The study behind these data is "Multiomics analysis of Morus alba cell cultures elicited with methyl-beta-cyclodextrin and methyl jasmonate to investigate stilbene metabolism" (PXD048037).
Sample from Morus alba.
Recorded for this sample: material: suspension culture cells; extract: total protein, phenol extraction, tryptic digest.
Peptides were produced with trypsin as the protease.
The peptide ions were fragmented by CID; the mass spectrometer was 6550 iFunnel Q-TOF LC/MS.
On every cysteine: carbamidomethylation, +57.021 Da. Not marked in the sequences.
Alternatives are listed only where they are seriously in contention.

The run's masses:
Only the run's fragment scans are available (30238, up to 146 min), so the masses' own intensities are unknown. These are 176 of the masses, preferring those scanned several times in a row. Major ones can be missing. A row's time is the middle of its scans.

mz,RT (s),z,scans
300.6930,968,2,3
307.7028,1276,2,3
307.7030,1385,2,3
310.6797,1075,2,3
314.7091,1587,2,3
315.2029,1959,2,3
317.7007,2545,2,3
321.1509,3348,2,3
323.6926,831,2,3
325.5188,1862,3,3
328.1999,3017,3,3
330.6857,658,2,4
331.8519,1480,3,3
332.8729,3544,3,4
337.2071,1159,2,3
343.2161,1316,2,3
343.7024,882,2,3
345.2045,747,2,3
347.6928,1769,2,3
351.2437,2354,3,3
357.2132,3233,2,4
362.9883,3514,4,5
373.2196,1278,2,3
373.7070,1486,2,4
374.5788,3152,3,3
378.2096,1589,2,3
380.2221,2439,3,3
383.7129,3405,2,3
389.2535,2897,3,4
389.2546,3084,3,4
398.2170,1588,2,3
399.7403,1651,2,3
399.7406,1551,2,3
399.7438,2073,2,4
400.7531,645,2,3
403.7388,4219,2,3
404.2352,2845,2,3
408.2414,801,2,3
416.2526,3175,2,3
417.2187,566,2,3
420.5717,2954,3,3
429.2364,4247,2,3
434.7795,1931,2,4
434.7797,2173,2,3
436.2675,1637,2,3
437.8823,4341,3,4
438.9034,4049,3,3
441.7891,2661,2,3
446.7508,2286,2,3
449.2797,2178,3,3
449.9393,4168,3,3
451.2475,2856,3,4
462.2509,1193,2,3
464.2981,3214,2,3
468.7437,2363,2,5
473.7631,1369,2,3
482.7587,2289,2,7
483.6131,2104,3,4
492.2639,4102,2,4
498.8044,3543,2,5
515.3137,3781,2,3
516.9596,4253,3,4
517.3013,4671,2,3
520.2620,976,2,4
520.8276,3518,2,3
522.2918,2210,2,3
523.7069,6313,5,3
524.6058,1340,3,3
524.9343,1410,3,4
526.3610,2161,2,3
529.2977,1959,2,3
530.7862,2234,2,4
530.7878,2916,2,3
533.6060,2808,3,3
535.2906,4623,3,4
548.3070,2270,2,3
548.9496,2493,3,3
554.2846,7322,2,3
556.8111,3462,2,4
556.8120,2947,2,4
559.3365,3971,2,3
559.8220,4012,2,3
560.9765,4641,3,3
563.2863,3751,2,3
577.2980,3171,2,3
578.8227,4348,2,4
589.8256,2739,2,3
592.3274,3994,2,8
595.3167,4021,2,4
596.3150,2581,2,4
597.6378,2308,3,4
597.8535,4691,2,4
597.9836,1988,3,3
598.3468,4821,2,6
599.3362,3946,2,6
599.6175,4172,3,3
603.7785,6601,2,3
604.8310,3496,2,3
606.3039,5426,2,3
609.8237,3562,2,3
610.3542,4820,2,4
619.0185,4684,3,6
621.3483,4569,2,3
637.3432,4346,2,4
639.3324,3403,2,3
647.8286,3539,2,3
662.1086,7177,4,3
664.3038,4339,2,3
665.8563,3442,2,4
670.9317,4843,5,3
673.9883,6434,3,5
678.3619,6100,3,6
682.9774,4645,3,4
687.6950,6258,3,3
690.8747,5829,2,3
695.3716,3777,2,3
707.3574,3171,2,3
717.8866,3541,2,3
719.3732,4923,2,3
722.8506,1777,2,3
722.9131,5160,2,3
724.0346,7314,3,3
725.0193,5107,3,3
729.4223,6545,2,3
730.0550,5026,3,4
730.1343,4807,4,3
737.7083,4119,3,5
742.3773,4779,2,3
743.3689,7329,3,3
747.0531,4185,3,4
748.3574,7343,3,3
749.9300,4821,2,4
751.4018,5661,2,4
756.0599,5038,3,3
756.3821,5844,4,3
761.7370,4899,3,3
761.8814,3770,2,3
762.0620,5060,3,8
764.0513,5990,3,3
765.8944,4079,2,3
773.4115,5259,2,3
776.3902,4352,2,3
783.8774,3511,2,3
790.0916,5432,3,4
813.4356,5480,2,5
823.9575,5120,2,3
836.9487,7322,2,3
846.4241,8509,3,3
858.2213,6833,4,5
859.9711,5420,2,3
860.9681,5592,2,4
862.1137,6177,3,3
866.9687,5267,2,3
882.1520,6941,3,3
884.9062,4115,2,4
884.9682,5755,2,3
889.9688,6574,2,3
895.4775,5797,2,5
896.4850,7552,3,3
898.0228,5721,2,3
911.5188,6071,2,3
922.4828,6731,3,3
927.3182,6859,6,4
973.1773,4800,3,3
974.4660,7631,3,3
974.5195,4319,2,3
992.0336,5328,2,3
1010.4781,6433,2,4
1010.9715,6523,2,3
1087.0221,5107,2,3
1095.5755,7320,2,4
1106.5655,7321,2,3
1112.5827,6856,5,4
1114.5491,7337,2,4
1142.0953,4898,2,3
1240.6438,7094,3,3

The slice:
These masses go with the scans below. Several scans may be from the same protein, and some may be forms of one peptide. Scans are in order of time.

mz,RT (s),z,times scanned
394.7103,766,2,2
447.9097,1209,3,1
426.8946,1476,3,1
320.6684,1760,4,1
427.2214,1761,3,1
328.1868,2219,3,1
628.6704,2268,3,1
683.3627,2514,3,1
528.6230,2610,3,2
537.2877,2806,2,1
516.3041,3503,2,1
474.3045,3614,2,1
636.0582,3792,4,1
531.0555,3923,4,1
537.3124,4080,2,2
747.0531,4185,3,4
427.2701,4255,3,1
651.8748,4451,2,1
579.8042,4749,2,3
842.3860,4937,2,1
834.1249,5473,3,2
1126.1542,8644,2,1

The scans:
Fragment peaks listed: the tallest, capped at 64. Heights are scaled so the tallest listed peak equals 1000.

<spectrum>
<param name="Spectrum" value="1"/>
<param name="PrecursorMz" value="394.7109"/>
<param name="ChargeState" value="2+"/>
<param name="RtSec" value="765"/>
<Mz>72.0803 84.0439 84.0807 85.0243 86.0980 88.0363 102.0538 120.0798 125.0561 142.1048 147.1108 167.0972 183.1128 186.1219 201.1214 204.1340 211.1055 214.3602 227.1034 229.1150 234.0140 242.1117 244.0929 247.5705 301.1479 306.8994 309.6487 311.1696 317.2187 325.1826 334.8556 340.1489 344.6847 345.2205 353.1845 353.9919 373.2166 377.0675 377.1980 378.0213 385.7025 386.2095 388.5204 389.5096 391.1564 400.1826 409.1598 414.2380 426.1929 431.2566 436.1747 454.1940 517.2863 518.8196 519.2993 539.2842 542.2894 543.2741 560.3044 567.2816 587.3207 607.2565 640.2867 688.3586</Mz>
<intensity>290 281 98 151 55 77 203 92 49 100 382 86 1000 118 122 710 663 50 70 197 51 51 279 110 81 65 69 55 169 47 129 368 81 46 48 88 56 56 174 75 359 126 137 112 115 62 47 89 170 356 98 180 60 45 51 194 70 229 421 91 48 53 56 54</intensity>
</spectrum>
Interpretation: VEENIGK
Conf.: 85%
Other possibilities: EVENIGK 10%
Two adjacent residues could be the other way round.
Protein: GTD-binding domain-containing protein (L484_011987, W9RSD9, Morus notabilis)
Identified fragments for the first candidate:
mz,ion
147.1108,y1
204.1340,y2
317.2187,y3
431.2566,y4
560.3044,y5
229.1150,b2
186.1219,y2-H2O
414.2380,y4-NH3
542.2894,y5-H2O
543.2741,y5-NH3
211.1055,b2-H2O
340.1489,b3-H2O
454.1940,b4-H2O
567.2816,b5-H2O
201.1214,a2
385.7025,precursor-H2O^2
244.0929,int. EN
72.0803,imm(V)
84.0439,imm(E-H2O)
84.0807,imm(K-NH3)
86.0980,imm(L/I)
102.0538,imm(E)

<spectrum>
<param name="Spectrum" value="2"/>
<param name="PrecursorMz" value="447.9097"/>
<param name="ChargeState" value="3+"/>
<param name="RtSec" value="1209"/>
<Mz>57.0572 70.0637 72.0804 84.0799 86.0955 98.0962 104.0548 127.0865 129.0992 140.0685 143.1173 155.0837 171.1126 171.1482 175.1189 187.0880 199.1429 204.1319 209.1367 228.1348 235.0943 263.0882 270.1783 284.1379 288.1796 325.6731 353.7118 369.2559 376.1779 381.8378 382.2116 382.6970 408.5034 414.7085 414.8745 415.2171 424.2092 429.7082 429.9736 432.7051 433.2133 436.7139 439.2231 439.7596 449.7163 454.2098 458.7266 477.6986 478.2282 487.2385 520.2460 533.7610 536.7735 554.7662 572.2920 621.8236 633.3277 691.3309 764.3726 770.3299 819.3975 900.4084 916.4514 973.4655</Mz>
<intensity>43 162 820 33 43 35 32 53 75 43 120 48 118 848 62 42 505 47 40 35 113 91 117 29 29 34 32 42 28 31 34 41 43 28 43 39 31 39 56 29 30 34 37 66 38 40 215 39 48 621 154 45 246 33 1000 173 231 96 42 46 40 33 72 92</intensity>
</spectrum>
Interpretation: VVAVGPGATDRDGK
Conf.: 99%
Protein: Protein groES (L484_013551, W9R2W1, Morus notabilis)
Identified fragments:
mz,ion
204.1319,y2
691.3309,y6
819.3975,y8
916.4514,y9
458.7266,y9^2
973.4655,y10
487.2385,y10^2
536.7735,y11^2
572.2920,y12^2
621.8236,y13^2
199.1429,b2
270.1783,b3
369.2559,b4
449.7163,y9-H2O^2
478.2282,y10-H2O^2
171.1482,a2
143.1173,int. VA-CO
171.1126,int. VA
228.1348,int. AVG
70.0637,imm(P)
72.0804,imm(V)
84.0799,imm(K-NH3)
Probably mixed in: MMLSGSNR/2 at m/z 448.21, with y1 175.1189, b2 263.0882, y4 433.2133, y5 520.2460, y6 633.3277, y7 764.3726

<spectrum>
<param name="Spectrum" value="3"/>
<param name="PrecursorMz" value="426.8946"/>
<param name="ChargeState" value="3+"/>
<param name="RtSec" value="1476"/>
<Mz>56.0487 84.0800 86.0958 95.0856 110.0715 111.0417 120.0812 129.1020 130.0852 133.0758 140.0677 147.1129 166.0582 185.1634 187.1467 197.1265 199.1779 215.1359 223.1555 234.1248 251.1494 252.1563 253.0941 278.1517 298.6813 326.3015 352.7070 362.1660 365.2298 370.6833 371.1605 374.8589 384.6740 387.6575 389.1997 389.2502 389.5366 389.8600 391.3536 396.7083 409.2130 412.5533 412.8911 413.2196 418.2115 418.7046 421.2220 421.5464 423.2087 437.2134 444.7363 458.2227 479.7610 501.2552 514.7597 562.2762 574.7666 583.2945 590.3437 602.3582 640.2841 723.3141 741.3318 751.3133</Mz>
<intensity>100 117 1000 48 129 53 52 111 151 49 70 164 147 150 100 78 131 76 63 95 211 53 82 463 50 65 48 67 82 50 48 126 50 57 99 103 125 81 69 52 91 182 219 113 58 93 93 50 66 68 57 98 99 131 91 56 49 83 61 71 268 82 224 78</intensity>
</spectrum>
Interpretation: IHIVK[+43.0058]DHDMK
Conf.: 80%
Protein: UspA domain-containing protein (L484_000044, W9SF43, Morus notabilis), if the peptide is right
Identified fragments:
mz,ion
147.1129,y1
278.1517,y2
458.2227,y7^2
514.7597,y8^2
583.2945,y9^2
251.1494,b2
501.2552,b8^2
129.1020,y1-H2O
130.0852,y1-NH3
223.1555,a2
421.2220,precursor-NH3^3
84.0800,imm(K-NH3)
86.0958,imm(L/I)
110.0715,imm(H)

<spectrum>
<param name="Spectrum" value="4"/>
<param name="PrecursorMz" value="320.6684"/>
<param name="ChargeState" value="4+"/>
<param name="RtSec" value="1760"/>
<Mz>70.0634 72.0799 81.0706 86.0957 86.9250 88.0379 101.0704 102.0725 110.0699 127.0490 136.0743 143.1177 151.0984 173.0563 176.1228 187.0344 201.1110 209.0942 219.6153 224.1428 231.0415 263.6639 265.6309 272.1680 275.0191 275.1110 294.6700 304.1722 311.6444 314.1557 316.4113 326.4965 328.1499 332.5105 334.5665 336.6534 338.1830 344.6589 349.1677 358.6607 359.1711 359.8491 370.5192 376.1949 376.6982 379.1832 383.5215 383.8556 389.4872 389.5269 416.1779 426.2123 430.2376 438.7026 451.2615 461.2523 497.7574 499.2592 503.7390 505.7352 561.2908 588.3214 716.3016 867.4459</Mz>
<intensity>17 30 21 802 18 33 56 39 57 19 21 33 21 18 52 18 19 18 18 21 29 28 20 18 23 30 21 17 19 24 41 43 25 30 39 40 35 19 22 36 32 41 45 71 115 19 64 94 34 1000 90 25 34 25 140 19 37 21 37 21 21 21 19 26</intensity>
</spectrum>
Interpretation: LGDKDYHLYR
Conf.: 98%
Protein: Protein groES (L484_013551, W9R2W1, Morus notabilis)
Identified fragments:
mz,ion
338.1830,y2
451.2615,y3
588.3214,y4
294.6700,y4^2
376.1949,y5^2
497.7574,y7^2
370.5192,y8^3
389.5269,y9^3
143.1177,a2
316.4113,precursor-NH3^4
173.0563,int. GD
416.1779,int. GDKD
86.0957,imm(L/I)
88.0379,imm(D)
110.0699,imm(H)
136.0743,imm(Y)

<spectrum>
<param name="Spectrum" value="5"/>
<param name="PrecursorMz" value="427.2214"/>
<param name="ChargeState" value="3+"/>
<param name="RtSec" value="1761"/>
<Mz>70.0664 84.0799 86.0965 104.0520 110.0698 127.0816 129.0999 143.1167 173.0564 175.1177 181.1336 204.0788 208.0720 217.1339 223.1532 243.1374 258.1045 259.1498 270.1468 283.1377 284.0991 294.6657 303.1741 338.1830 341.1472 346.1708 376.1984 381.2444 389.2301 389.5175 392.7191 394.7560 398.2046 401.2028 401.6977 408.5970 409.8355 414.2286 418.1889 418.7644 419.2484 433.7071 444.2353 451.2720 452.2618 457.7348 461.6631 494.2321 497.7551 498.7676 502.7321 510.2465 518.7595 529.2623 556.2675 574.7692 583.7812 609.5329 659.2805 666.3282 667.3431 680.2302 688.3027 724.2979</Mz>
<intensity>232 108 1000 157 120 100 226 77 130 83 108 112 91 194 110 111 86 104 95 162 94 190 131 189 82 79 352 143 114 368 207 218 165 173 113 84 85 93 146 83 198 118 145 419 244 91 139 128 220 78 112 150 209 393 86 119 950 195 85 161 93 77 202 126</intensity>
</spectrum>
The same neutral mass as scan 4, at another charge and at about the same time. Shared peaks include that scan's y2, y3, y4^2, y5^2 and y7^2.
Interpretation: LGDKDYHLYR
Conf.: 99%
Protein: Protein groES (L484_013551, W9R2W1, Morus notabilis)
Identified fragments:
mz,ion
175.1177,y1
338.1830,y2
451.2720,y3
294.6657,y4^2
376.1984,y5^2
433.7071,y6^2
497.7551,y7^2
583.7812,y9^2
414.2286,b4
529.2623,b5
574.7692,y9-H2O^2
143.1167,a2
84.0799,imm(K-NH3)
86.0965,imm(L/I)
110.0698,imm(H)

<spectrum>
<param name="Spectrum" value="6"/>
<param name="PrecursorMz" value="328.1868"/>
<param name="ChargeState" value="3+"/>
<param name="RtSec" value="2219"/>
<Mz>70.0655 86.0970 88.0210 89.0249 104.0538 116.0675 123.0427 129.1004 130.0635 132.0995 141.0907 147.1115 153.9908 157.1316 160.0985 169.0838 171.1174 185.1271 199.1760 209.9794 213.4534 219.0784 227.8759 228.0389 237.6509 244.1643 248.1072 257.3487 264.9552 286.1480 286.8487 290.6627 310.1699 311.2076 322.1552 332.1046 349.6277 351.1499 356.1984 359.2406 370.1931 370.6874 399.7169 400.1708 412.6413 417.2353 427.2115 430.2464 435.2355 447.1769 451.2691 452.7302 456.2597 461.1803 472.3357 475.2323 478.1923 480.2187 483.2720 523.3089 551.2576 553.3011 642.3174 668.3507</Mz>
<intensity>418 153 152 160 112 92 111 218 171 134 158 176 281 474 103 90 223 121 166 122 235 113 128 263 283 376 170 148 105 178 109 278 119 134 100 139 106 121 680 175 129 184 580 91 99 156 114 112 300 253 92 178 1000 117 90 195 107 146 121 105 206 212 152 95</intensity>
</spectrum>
Interpretation: ALRPDWPK
Conf.: 99%
Protein: Putative ankyrin repeat protein (L484_024564, W9RTB3, Morus notabilis)
Identified fragments:
mz,ion
147.1115,y1
244.1643,y2
430.2464,y3
642.3174,y5
399.7169,y6^2
456.2597,y7^2
185.1271,b2
171.1174,b3^2
553.3011,b5
370.1931,b6^2
129.1004,y1-H2O
157.1316,a2
70.0655,imm(P)
86.0970,imm(L/I)

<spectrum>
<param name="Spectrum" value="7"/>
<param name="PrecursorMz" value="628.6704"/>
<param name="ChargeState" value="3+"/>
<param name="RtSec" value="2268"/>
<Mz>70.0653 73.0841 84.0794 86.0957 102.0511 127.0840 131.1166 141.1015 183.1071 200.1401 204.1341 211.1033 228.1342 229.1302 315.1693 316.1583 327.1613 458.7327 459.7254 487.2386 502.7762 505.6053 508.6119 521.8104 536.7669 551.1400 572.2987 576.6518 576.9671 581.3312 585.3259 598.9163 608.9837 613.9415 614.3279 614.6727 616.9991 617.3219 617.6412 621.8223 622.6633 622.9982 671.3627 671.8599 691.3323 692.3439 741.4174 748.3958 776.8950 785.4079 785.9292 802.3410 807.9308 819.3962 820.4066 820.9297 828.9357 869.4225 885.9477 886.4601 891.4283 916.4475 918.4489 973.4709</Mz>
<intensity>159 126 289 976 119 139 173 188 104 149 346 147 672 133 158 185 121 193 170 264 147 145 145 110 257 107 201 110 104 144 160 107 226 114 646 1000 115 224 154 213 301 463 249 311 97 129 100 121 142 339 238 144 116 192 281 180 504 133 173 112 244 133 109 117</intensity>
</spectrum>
Compared with scan 2, this peptide measures about 542.28 Da heavier. The peaks in common include that scan's y8, y9, y9^2, y10, y10^2, y11^2, y12^2 and y13^2. Shifted by that mass: that scan's b2 to 741.4174 (b7 here).
Interpretation: LNSGK[+43.0058]VVAVGPGATDRDGK
Conf.: 90%
Protein: Protein groES (L484_013551, W9R2W1, Morus notabilis)
Identified fragments:
mz,ion
204.1341,y2
691.3323,y6
819.3962,y8
916.4475,y9
458.7327,y9^2
973.4709,y10
487.2386,y10^2
536.7669,y11^2
572.2987,y12^2
621.8223,y13^2
671.3627,y14^2
785.4079,y16^2
828.9357,y17^2
885.9477,y18^2
228.1342,b2
315.1693,b3
741.4174,b7
229.1302,y4-H2O^2
748.3958,y15-NH3^2
776.8950,y16-NH3^2
200.1401,a2
622.6633,precursor-H2O^3
622.9982,precursor-NH3^3
70.0653,imm(P)
84.0794,imm(K-NH3)
86.0957,imm(L/I)
671.8599,y14^2 13C

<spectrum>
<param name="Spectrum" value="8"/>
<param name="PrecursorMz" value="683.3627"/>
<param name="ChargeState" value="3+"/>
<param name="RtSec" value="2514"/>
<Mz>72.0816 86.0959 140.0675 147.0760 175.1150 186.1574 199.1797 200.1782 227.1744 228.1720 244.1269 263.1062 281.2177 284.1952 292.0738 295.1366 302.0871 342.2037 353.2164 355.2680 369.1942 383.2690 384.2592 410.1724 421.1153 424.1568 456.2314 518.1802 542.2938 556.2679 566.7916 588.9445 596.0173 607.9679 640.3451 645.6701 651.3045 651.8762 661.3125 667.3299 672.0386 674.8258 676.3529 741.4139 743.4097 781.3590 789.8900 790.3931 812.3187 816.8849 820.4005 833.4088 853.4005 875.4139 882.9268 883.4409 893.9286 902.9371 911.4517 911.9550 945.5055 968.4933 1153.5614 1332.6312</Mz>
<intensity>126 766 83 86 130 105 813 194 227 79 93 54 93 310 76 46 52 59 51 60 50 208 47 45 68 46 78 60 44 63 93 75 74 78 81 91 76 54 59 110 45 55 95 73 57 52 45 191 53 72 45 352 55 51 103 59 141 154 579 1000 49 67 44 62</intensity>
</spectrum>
Interpretation: IIGVSNNSGSQHLATLSGHR
Conf.: 90%
Protein: Protein SEC13-like protein (L484_006848, W9R5V5, Morus notabilis)
Identified fragments:
mz,ion
369.1942,y3
456.2314,y4
741.4139,y7
789.8900,y15^2
833.4088,y16^2
882.9268,y17^2
911.4517,y18^2
607.9679,y18^3
227.1744,b2
284.1952,b3
383.2690,b4
667.3299,y13-NH3^2
902.9371,y18-NH3^2
199.1797,a2
355.2680,a4
244.1269,int. GVS
72.0816,imm(V)
86.0959,imm(L/I)
911.9550,y18^2 13C

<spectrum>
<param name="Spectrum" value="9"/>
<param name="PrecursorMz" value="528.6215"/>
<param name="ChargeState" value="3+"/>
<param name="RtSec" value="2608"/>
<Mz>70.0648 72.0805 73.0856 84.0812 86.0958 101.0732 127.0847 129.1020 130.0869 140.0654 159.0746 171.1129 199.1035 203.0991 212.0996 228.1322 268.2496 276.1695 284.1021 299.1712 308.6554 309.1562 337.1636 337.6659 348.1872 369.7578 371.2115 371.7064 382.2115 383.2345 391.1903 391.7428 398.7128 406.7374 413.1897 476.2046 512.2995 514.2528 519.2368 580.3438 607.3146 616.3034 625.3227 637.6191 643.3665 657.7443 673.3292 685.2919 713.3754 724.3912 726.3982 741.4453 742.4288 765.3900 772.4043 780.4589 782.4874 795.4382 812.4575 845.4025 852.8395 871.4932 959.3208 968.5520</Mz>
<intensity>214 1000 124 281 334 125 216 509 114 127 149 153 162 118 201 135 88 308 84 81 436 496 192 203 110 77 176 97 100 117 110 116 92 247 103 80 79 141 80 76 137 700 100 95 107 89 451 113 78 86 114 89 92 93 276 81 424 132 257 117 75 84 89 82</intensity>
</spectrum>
Interpretation: LNSGK[+43.0058]VVAVGPGATDR
Conf.: 35%
Protein: Protein groES (L484_013551, W9R2W1, Morus notabilis), if the peptide is right
Identified fragments:
mz,ion
391.1903,y3
616.3034,y6
308.6554,y6^2
673.3292,y7
337.1636,y7^2
772.4043,y8
228.1322,b2
371.2115,b7^2
812.4575,b8
406.7374,b8^2
968.5520,b10
625.3227,b6-NH3
724.3912,b7-NH3
795.4382,b8-NH3
171.1129,int. VA
70.0648,imm(P)
72.0805,imm(V)
86.0958,imm(L/I)

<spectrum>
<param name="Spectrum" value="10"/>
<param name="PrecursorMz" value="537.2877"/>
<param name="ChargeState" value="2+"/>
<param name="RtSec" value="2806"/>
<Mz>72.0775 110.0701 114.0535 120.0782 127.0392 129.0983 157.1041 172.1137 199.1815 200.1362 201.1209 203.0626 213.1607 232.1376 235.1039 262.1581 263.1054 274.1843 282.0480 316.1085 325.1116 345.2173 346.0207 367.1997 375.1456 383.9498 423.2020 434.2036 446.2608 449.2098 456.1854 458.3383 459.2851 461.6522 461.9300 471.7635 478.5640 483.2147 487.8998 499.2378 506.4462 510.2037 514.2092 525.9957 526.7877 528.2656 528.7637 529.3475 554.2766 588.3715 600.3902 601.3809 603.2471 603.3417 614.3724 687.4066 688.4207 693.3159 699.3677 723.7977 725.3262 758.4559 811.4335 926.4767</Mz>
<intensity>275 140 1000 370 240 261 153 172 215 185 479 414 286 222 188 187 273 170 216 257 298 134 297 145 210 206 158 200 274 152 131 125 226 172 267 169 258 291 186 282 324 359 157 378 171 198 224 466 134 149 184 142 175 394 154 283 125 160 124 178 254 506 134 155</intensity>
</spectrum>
Interpretation: [+42.0106]-ASDASAALAVR
Conf.: 90%
Protein: Putative ankyrin repeat protein (L484_024564, W9RTB3, Morus notabilis)
Identified fragments:
mz,ion
274.1843,y2
345.2173,y3
529.3475,y5
600.3902,y6
687.4066,y7
758.4559,y8
114.0535,b1
316.1085,b3
528.2656,precursor-H2O^2
528.7637,precursor-NH3^2
72.0775,imm(V)

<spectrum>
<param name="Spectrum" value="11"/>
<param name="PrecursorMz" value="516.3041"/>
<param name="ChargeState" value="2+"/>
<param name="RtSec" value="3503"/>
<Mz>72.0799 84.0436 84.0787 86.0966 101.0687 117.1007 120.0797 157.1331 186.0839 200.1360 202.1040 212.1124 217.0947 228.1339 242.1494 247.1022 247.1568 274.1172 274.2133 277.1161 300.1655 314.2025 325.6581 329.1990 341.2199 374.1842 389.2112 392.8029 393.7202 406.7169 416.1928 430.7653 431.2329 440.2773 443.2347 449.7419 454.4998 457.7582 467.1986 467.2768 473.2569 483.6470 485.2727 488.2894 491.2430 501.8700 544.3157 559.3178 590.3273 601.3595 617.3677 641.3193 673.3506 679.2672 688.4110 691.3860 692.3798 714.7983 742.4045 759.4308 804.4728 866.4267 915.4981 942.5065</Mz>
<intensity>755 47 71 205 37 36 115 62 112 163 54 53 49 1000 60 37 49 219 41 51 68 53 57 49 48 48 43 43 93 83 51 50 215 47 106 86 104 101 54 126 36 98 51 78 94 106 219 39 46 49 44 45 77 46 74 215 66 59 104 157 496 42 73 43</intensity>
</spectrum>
Interpretation: VQLFLNAAR
Conf.: 95%
Protein: Putative ankyrin repeat protein (L484_024564, W9RTB3, Morus notabilis)
Identified fragments:
mz,ion
431.2329,y4
544.3157,y5
691.3860,y6
804.4728,y7
228.1339,b2
341.2199,b3
488.2894,b4
601.3595,b5
300.1655,y3-NH3
915.4981,y8-NH3
200.1360,a2
242.1494,int. QL
72.0799,imm(V)
84.0436,imm(Q-NH3)
86.0966,imm(L/I)
120.0797,imm(F)

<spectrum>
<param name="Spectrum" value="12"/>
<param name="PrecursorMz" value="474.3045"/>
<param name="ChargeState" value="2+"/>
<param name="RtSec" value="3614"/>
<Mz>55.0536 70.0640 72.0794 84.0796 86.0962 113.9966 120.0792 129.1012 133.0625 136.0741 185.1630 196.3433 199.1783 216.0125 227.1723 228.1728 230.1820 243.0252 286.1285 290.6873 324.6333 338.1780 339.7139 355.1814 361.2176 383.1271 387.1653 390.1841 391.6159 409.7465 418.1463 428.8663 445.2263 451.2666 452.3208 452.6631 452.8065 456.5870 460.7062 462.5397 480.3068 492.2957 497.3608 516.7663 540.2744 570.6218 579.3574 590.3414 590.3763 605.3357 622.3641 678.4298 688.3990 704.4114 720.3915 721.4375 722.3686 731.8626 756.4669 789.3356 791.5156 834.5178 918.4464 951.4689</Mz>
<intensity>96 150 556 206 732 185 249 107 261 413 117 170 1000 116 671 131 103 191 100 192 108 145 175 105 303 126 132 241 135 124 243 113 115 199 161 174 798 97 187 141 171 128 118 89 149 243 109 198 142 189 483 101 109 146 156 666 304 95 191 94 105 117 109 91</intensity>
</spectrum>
Interpretation: LLVK[+43.0058]LYR
Conf.: 90%
Protein: 60S ribosomal protein L18-2 (L484_001132, W9RVZ7, Morus notabilis)
Identified fragments:
mz,ion
338.1780,y2
451.2666,y3
622.3641,y4
721.4375,y5
361.2176,y5^2
834.5178,y6
227.1723,b2
605.3357,y4-NH3
704.4114,y5-NH3
756.4669,b6-NH3
199.1783,a2
72.0794,imm(V)
86.0962,imm(L/I)
136.0741,imm(Y)

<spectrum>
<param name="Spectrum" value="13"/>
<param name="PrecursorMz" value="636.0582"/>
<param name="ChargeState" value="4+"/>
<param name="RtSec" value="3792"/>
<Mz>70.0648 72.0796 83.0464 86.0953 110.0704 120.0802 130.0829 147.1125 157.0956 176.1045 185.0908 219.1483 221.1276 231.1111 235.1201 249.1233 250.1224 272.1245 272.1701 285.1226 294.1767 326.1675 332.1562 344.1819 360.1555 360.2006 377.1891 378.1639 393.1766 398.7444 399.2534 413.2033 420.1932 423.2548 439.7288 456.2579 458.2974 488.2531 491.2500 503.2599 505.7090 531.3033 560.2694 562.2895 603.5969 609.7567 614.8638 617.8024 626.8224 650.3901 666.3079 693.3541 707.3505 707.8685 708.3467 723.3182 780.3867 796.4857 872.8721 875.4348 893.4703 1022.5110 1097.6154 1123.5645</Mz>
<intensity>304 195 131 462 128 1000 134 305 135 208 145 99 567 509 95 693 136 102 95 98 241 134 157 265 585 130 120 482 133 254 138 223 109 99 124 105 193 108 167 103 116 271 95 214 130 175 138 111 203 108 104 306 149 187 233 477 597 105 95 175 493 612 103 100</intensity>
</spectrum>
Interpretation: no reliable match

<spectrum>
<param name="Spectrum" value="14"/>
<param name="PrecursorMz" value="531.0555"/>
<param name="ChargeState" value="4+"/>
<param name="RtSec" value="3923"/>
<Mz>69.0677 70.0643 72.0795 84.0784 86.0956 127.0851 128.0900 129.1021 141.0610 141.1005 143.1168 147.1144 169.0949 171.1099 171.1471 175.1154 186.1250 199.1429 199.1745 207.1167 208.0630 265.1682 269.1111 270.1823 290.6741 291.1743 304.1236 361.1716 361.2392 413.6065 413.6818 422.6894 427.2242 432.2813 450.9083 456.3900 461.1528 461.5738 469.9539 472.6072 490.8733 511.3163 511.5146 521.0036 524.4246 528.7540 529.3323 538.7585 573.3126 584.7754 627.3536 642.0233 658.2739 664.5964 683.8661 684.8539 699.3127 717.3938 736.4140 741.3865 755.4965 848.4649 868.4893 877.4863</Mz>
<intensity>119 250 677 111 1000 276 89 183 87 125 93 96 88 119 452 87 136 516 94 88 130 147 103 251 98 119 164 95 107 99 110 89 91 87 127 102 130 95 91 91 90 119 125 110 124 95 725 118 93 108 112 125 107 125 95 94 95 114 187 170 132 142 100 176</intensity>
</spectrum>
Interpretation: VVAVGPGATDRDGK[+43.0058]LIPATLK
Conf.: 35%
Protein: Protein groES (L484_013551, W9R2W1, Morus notabilis), if the peptide is right
Identified fragments:
mz,ion
147.1144,y1
361.2392,y3
432.2813,y4
529.3323,y5
265.1682,y5^2
755.4965,y7
848.4649,y16^2
199.1429,b2
270.1823,b3
683.8661,b14^2
129.1021,y1-H2O
511.3163,y5-H2O
171.1471,a2
141.1005,int. PA-CO
169.0949,int. PA
70.0643,imm(P)
72.0795,imm(V)
86.0956,imm(L/I)

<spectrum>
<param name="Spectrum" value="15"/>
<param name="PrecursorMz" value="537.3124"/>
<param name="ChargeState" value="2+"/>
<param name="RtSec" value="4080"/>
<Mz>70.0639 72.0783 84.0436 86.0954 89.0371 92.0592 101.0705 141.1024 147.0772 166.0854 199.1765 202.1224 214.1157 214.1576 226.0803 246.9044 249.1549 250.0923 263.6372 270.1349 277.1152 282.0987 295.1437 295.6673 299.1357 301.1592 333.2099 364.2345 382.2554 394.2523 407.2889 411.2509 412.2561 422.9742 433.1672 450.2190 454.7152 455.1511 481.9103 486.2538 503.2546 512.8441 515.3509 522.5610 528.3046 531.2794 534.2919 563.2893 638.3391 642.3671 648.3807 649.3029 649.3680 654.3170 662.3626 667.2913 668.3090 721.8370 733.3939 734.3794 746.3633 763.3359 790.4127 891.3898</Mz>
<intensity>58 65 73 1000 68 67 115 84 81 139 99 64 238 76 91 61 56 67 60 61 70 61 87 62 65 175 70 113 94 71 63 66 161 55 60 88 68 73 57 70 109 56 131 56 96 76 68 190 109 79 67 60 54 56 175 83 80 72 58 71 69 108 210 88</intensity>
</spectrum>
Interpretation: LGLGAVIMGSR
Conf.: 99%
Protein: a variant or close relative of UspA domain-containing protein (L484_000044, W9SF43, Morus notabilis)
Identified fragments:
mz,ion
450.2190,y4
563.2893,y5
662.3626,y6
733.3939,y7
790.4127,y8
412.2561,b5
301.1592,y3-H2O
394.2523,b5-H2O
528.3046,precursor-H2O^2
72.0783,imm(V)
86.0954,imm(L/I)

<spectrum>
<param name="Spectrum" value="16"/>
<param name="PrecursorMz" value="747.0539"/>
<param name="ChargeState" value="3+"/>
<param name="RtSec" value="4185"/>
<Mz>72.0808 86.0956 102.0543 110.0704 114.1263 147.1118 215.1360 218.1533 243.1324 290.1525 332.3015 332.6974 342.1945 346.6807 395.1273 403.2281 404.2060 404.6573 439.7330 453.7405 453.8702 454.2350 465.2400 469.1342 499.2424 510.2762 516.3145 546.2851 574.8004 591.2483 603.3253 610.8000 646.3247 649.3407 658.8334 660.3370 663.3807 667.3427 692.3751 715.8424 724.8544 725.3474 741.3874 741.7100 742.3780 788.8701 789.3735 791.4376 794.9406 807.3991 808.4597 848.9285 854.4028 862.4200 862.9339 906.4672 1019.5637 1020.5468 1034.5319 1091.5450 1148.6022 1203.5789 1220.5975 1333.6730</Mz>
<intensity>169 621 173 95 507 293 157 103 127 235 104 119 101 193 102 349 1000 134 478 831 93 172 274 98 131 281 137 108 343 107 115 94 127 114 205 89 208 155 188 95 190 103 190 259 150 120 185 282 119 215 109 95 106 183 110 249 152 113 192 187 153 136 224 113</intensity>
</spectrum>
Interpretation: unassigned

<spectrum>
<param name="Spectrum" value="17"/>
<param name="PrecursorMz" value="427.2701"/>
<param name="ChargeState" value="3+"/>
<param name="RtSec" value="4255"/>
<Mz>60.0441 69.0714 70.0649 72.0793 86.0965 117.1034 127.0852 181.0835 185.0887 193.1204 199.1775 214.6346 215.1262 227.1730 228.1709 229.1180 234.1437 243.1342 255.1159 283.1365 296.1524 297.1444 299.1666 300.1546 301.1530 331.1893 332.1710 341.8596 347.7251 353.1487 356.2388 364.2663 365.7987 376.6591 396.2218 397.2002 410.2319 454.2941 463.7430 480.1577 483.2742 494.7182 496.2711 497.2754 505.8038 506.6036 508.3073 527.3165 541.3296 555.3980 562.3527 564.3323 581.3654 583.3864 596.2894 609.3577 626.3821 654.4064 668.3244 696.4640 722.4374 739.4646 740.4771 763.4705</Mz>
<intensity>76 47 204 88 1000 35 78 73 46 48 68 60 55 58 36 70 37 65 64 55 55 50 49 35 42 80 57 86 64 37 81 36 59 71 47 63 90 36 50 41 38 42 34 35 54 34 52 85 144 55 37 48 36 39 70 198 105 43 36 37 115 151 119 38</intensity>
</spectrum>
Interpretation: no confident match

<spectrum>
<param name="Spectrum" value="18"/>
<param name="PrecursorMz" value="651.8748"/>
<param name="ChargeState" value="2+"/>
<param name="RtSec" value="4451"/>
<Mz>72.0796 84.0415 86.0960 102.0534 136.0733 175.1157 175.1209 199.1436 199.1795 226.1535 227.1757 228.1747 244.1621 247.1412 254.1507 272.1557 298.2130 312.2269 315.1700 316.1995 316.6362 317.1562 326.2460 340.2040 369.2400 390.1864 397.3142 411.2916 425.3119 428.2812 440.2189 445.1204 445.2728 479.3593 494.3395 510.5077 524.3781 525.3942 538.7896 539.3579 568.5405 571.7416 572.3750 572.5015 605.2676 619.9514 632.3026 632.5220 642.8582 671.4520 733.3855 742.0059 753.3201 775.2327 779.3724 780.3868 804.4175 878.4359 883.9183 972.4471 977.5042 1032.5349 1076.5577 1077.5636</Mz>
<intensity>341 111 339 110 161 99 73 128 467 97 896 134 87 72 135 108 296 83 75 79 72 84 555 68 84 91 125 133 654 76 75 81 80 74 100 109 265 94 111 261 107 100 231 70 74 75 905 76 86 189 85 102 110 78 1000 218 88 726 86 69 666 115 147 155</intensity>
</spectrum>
Interpretation: LIVVVFPSSGER
Conf.: 99%
Protein: Cysteine synthase (L484_001471, W9SMC3, Morus notabilis)
Identified fragments:
mz,ion
175.1209,y1
632.3026,y6
779.3724,y7
390.1864,y7^2
878.4359,y8
977.5042,y9
1076.5577,y10
538.7896,y10^2
227.1757,b2
326.2460,b3
425.3119,b4
524.3781,b5
671.4520,b6
199.1795,a2
397.3142,a4
642.8582,precursor-H2O^2
199.1436,int. VV
298.2130,int. VVV
312.2269,int. IVV
72.0796,imm(V)
86.0960,imm(L/I)
102.0534,imm(E)
1077.5636,y10 13C

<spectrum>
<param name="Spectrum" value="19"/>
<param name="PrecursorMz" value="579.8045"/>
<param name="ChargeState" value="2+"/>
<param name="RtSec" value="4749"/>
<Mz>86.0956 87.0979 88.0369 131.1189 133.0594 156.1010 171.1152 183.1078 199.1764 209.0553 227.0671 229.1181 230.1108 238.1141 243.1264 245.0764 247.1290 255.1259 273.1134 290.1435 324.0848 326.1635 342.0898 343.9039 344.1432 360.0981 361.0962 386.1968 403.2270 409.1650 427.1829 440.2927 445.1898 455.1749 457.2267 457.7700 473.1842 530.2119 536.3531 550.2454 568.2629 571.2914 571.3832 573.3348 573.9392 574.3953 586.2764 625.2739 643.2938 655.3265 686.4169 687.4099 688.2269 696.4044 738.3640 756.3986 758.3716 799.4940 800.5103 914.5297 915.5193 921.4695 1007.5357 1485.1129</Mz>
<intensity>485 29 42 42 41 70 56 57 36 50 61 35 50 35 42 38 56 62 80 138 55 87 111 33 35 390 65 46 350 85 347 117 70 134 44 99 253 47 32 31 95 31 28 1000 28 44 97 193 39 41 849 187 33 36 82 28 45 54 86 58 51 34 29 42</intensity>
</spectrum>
Interpretation: EDDILGILRD
Conf.: 99%
Protein: Protein groES (L484_013551, W9R2W1, Morus notabilis)
Identified fragments:
mz,ion
290.1435,y2
403.2270,y3
573.3348,y5
686.4169,y6
799.4940,y7
914.5297,y8
457.7700,y8^2
245.0764,b2
360.0981,b3
473.1842,b4
586.2764,b5
643.2938,b6
386.1968,y3-NH3
227.0671,b2-H2O
342.0898,b3-H2O
455.1749,b4-H2O
568.2629,b5-H2O
625.2739,b6-H2O
738.3640,b7-H2O
1007.5357,b9-H2O
445.1898,a4
571.2914,precursor-NH3^2
229.1181,int. DI
344.1432,int. DDI
457.2267,int. DDIL
86.0956,imm(L/I)
87.0979,imm(L/I) 13C

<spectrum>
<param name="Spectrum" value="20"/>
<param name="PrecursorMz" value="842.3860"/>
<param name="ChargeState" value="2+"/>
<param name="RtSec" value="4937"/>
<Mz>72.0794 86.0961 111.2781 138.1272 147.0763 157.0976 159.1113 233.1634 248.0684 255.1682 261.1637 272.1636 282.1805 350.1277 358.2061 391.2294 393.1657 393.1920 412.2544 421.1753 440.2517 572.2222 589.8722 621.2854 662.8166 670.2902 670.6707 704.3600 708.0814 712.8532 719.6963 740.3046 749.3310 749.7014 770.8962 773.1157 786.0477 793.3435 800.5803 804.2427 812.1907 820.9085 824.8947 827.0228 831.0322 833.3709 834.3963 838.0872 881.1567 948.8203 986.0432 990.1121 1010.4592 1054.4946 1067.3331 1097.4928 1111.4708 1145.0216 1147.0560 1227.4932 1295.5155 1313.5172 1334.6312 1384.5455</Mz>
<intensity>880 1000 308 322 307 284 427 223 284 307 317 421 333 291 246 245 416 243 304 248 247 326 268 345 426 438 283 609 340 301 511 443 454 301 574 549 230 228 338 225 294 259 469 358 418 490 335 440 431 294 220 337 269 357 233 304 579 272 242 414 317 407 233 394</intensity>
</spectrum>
Interpretation: VSLASDFMYNYMSR
Conf.: 99%
Protein: Mitochondrial import receptor subunit TOM40-1-like protein (L484_021734, W9RWE4, Morus notabilis)
Identified fragments:
mz,ion
393.1920,y3
670.2902,y5
833.3709,y6
1111.4708,y8
1313.5172,y10
1384.5455,y11
749.3310,y12^2
1295.5155,y10-H2O
282.1805,b3-H2O
440.2517,b5-H2O
159.1113,a2
421.1753,int. ASDF
572.2222,int. MYNY
72.0794,imm(V)
86.0961,imm(L/I)

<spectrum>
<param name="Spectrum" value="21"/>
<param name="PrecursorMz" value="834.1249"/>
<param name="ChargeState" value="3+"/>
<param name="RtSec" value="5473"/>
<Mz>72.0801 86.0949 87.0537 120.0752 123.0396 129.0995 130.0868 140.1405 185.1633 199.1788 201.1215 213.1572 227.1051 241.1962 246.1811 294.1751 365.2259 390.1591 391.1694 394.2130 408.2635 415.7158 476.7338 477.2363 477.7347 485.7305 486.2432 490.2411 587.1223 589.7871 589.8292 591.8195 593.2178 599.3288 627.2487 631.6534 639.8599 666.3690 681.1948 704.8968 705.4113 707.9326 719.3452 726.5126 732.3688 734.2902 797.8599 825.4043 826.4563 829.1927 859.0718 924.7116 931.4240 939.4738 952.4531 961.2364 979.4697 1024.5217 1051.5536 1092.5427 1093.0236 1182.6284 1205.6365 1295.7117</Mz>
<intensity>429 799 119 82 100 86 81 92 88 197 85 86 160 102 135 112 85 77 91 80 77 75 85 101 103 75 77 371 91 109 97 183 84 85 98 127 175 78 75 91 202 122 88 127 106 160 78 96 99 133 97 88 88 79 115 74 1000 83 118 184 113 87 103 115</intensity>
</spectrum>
Interpretation: LIPATLK[+43.0058]EGETVLLPEYGGTEVK
Conf.: 30%
Other possibilities: [+43.0058]-LIPATLKEGETVLLPEYGGTEVK 5%
Localization is not certain.
Protein: Protein groES (L484_013551, W9R2W1, Morus notabilis), if the peptide is right
Identified fragments for the first candidate:
mz,ion
246.1811,y2
979.4697,y9
490.2411,y9^2
1092.5427,y10
1205.6365,y11
1295.7117,b12
704.8968,b13^2
130.0868,y1-NH3
589.8292,b11-H2O^2
639.8599,b12-NH3^2
199.1788,a2
185.1633,int. VL-CO
201.1215,int. TV
213.1572,int. VL
72.0801,imm(V)
86.0949,imm(L/I)

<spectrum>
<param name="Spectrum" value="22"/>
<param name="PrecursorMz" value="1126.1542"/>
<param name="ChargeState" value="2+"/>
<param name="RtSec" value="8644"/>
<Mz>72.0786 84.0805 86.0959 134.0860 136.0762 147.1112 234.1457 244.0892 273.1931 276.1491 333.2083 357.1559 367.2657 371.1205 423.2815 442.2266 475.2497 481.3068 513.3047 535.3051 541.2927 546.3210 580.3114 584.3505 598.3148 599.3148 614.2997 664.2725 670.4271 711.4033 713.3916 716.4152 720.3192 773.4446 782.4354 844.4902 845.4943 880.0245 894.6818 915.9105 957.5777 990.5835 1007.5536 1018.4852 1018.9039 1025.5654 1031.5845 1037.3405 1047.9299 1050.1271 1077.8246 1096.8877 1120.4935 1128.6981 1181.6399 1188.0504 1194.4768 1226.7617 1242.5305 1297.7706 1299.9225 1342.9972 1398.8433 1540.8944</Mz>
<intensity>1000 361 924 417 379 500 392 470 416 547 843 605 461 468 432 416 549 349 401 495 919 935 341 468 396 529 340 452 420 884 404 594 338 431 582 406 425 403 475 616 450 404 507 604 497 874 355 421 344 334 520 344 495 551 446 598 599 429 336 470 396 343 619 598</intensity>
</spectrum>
Interpretation: DGVIGVGIAATAVGLIAGGIAAAVSK
Conf.: 99%
Protein: Mitochondrial fission 1 protein (L484_002548, W9S2K9, Morus notabilis)
Identified fragments:
mz,ion
147.1112,y1
234.1457,y2
333.2083,y3
546.3210,y6
716.4152,y8
773.4446,y9
844.4902,y10
957.5777,y11
1226.7617,y14
1297.7706,y15
1398.8433,y16
1540.8944,y18
990.5835,y23^2
442.2266,b5
541.2927,b6
598.3148,b7
711.4033,b8
782.4354,b9
1025.5654,b12
1181.6399,b14
580.3114,b7-H2O
1007.5536,b12-H2O
72.0786,imm(V)
84.0805,imm(K-NH3)
86.0959,imm(L/I)
845.4943,y10 13C

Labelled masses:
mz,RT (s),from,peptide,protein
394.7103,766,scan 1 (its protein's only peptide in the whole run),VEENIGK,GTD-binding domain-containing protein (W9RSD9) (rests on one peptide)
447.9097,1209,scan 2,VVAVGPGATDRDGK,Protein groES (W9R2W1)
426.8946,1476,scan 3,IHIVK[+43.0058]DHDMK (uncertain),"UspA domain-containing protein (W9SF43), if the peptide is right"
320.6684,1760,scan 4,LGDKDYHLYR,Protein groES (W9R2W1)
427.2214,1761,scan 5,LGDKDYHLYR,Protein groES (W9R2W1)
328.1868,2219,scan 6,ALRPDWPK,Putative ankyrin repeat protein (W9RTB3)
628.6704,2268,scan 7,LNSGK[+43.0058]VVAVGPGATDRDGK,Protein groES (W9R2W1)
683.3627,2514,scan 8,IIGVSNNSGSQHLATLSGHR,Protein SEC13-like protein (W9R5V5)
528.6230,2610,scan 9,LNSGK[+43.0058]VVAVGPGATDR (only a guess),"Protein groES (W9R2W1), if the peptide is right"
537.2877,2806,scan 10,[+42.0106]-ASDASAALAVR,Putative ankyrin repeat protein (W9RTB3)
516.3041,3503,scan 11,VQLFLNAAR,Putative ankyrin repeat protein (W9RTB3)
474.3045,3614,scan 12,LLVK[+43.0058]LYR,60S ribosomal protein L18-2 (W9RVZ7)
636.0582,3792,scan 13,unknown,-
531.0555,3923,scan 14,VVAVGPGATDRDGK[+43.0058]LIPATLK (only a guess),"Protein groES (W9R2W1), if the peptide is right"
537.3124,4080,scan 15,LGLGAVIMGSR,a variant or close relative of UspA domain-containing protein (W9SF43)
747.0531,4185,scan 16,unknown,-
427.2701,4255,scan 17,unknown,-
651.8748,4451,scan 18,LIVVVFPSSGER,Cysteine synthase (W9SMC3)
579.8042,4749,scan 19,EDDILGILRD,Protein groES (W9R2W1)
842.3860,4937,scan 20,VSLASDFMYNYMSR,Mitochondrial import receptor subunit TOM40-1-like protein (W9RWE4)
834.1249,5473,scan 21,LIPATLK[+43.0058]EGETVLLPEYGGTEVK (only a guess),"Protein groES (W9R2W1), if the peptide is right"
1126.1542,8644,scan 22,DGVIGVGIAATAVGLIAGGIAAAVSK,Mitochondrial fission 1 protein (W9S2K9)

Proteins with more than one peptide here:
- Scans 2, 4, 5, 7 and 19: 4 peptides of Protein groES (L484_013551, W9R2W1, Morus notabilis). These scans cover residues 36-54 and 78-97 of its 97 residues. Scans 9, 14 and 21 may belong here too.
- Scans 6, 10 and 11: 3 peptides of Putative ankyrin repeat protein (L484_024564, W9RTB3, Morus notabilis). These scans cover residues 2-12, 15-23 and 394-401 of its 464 residues.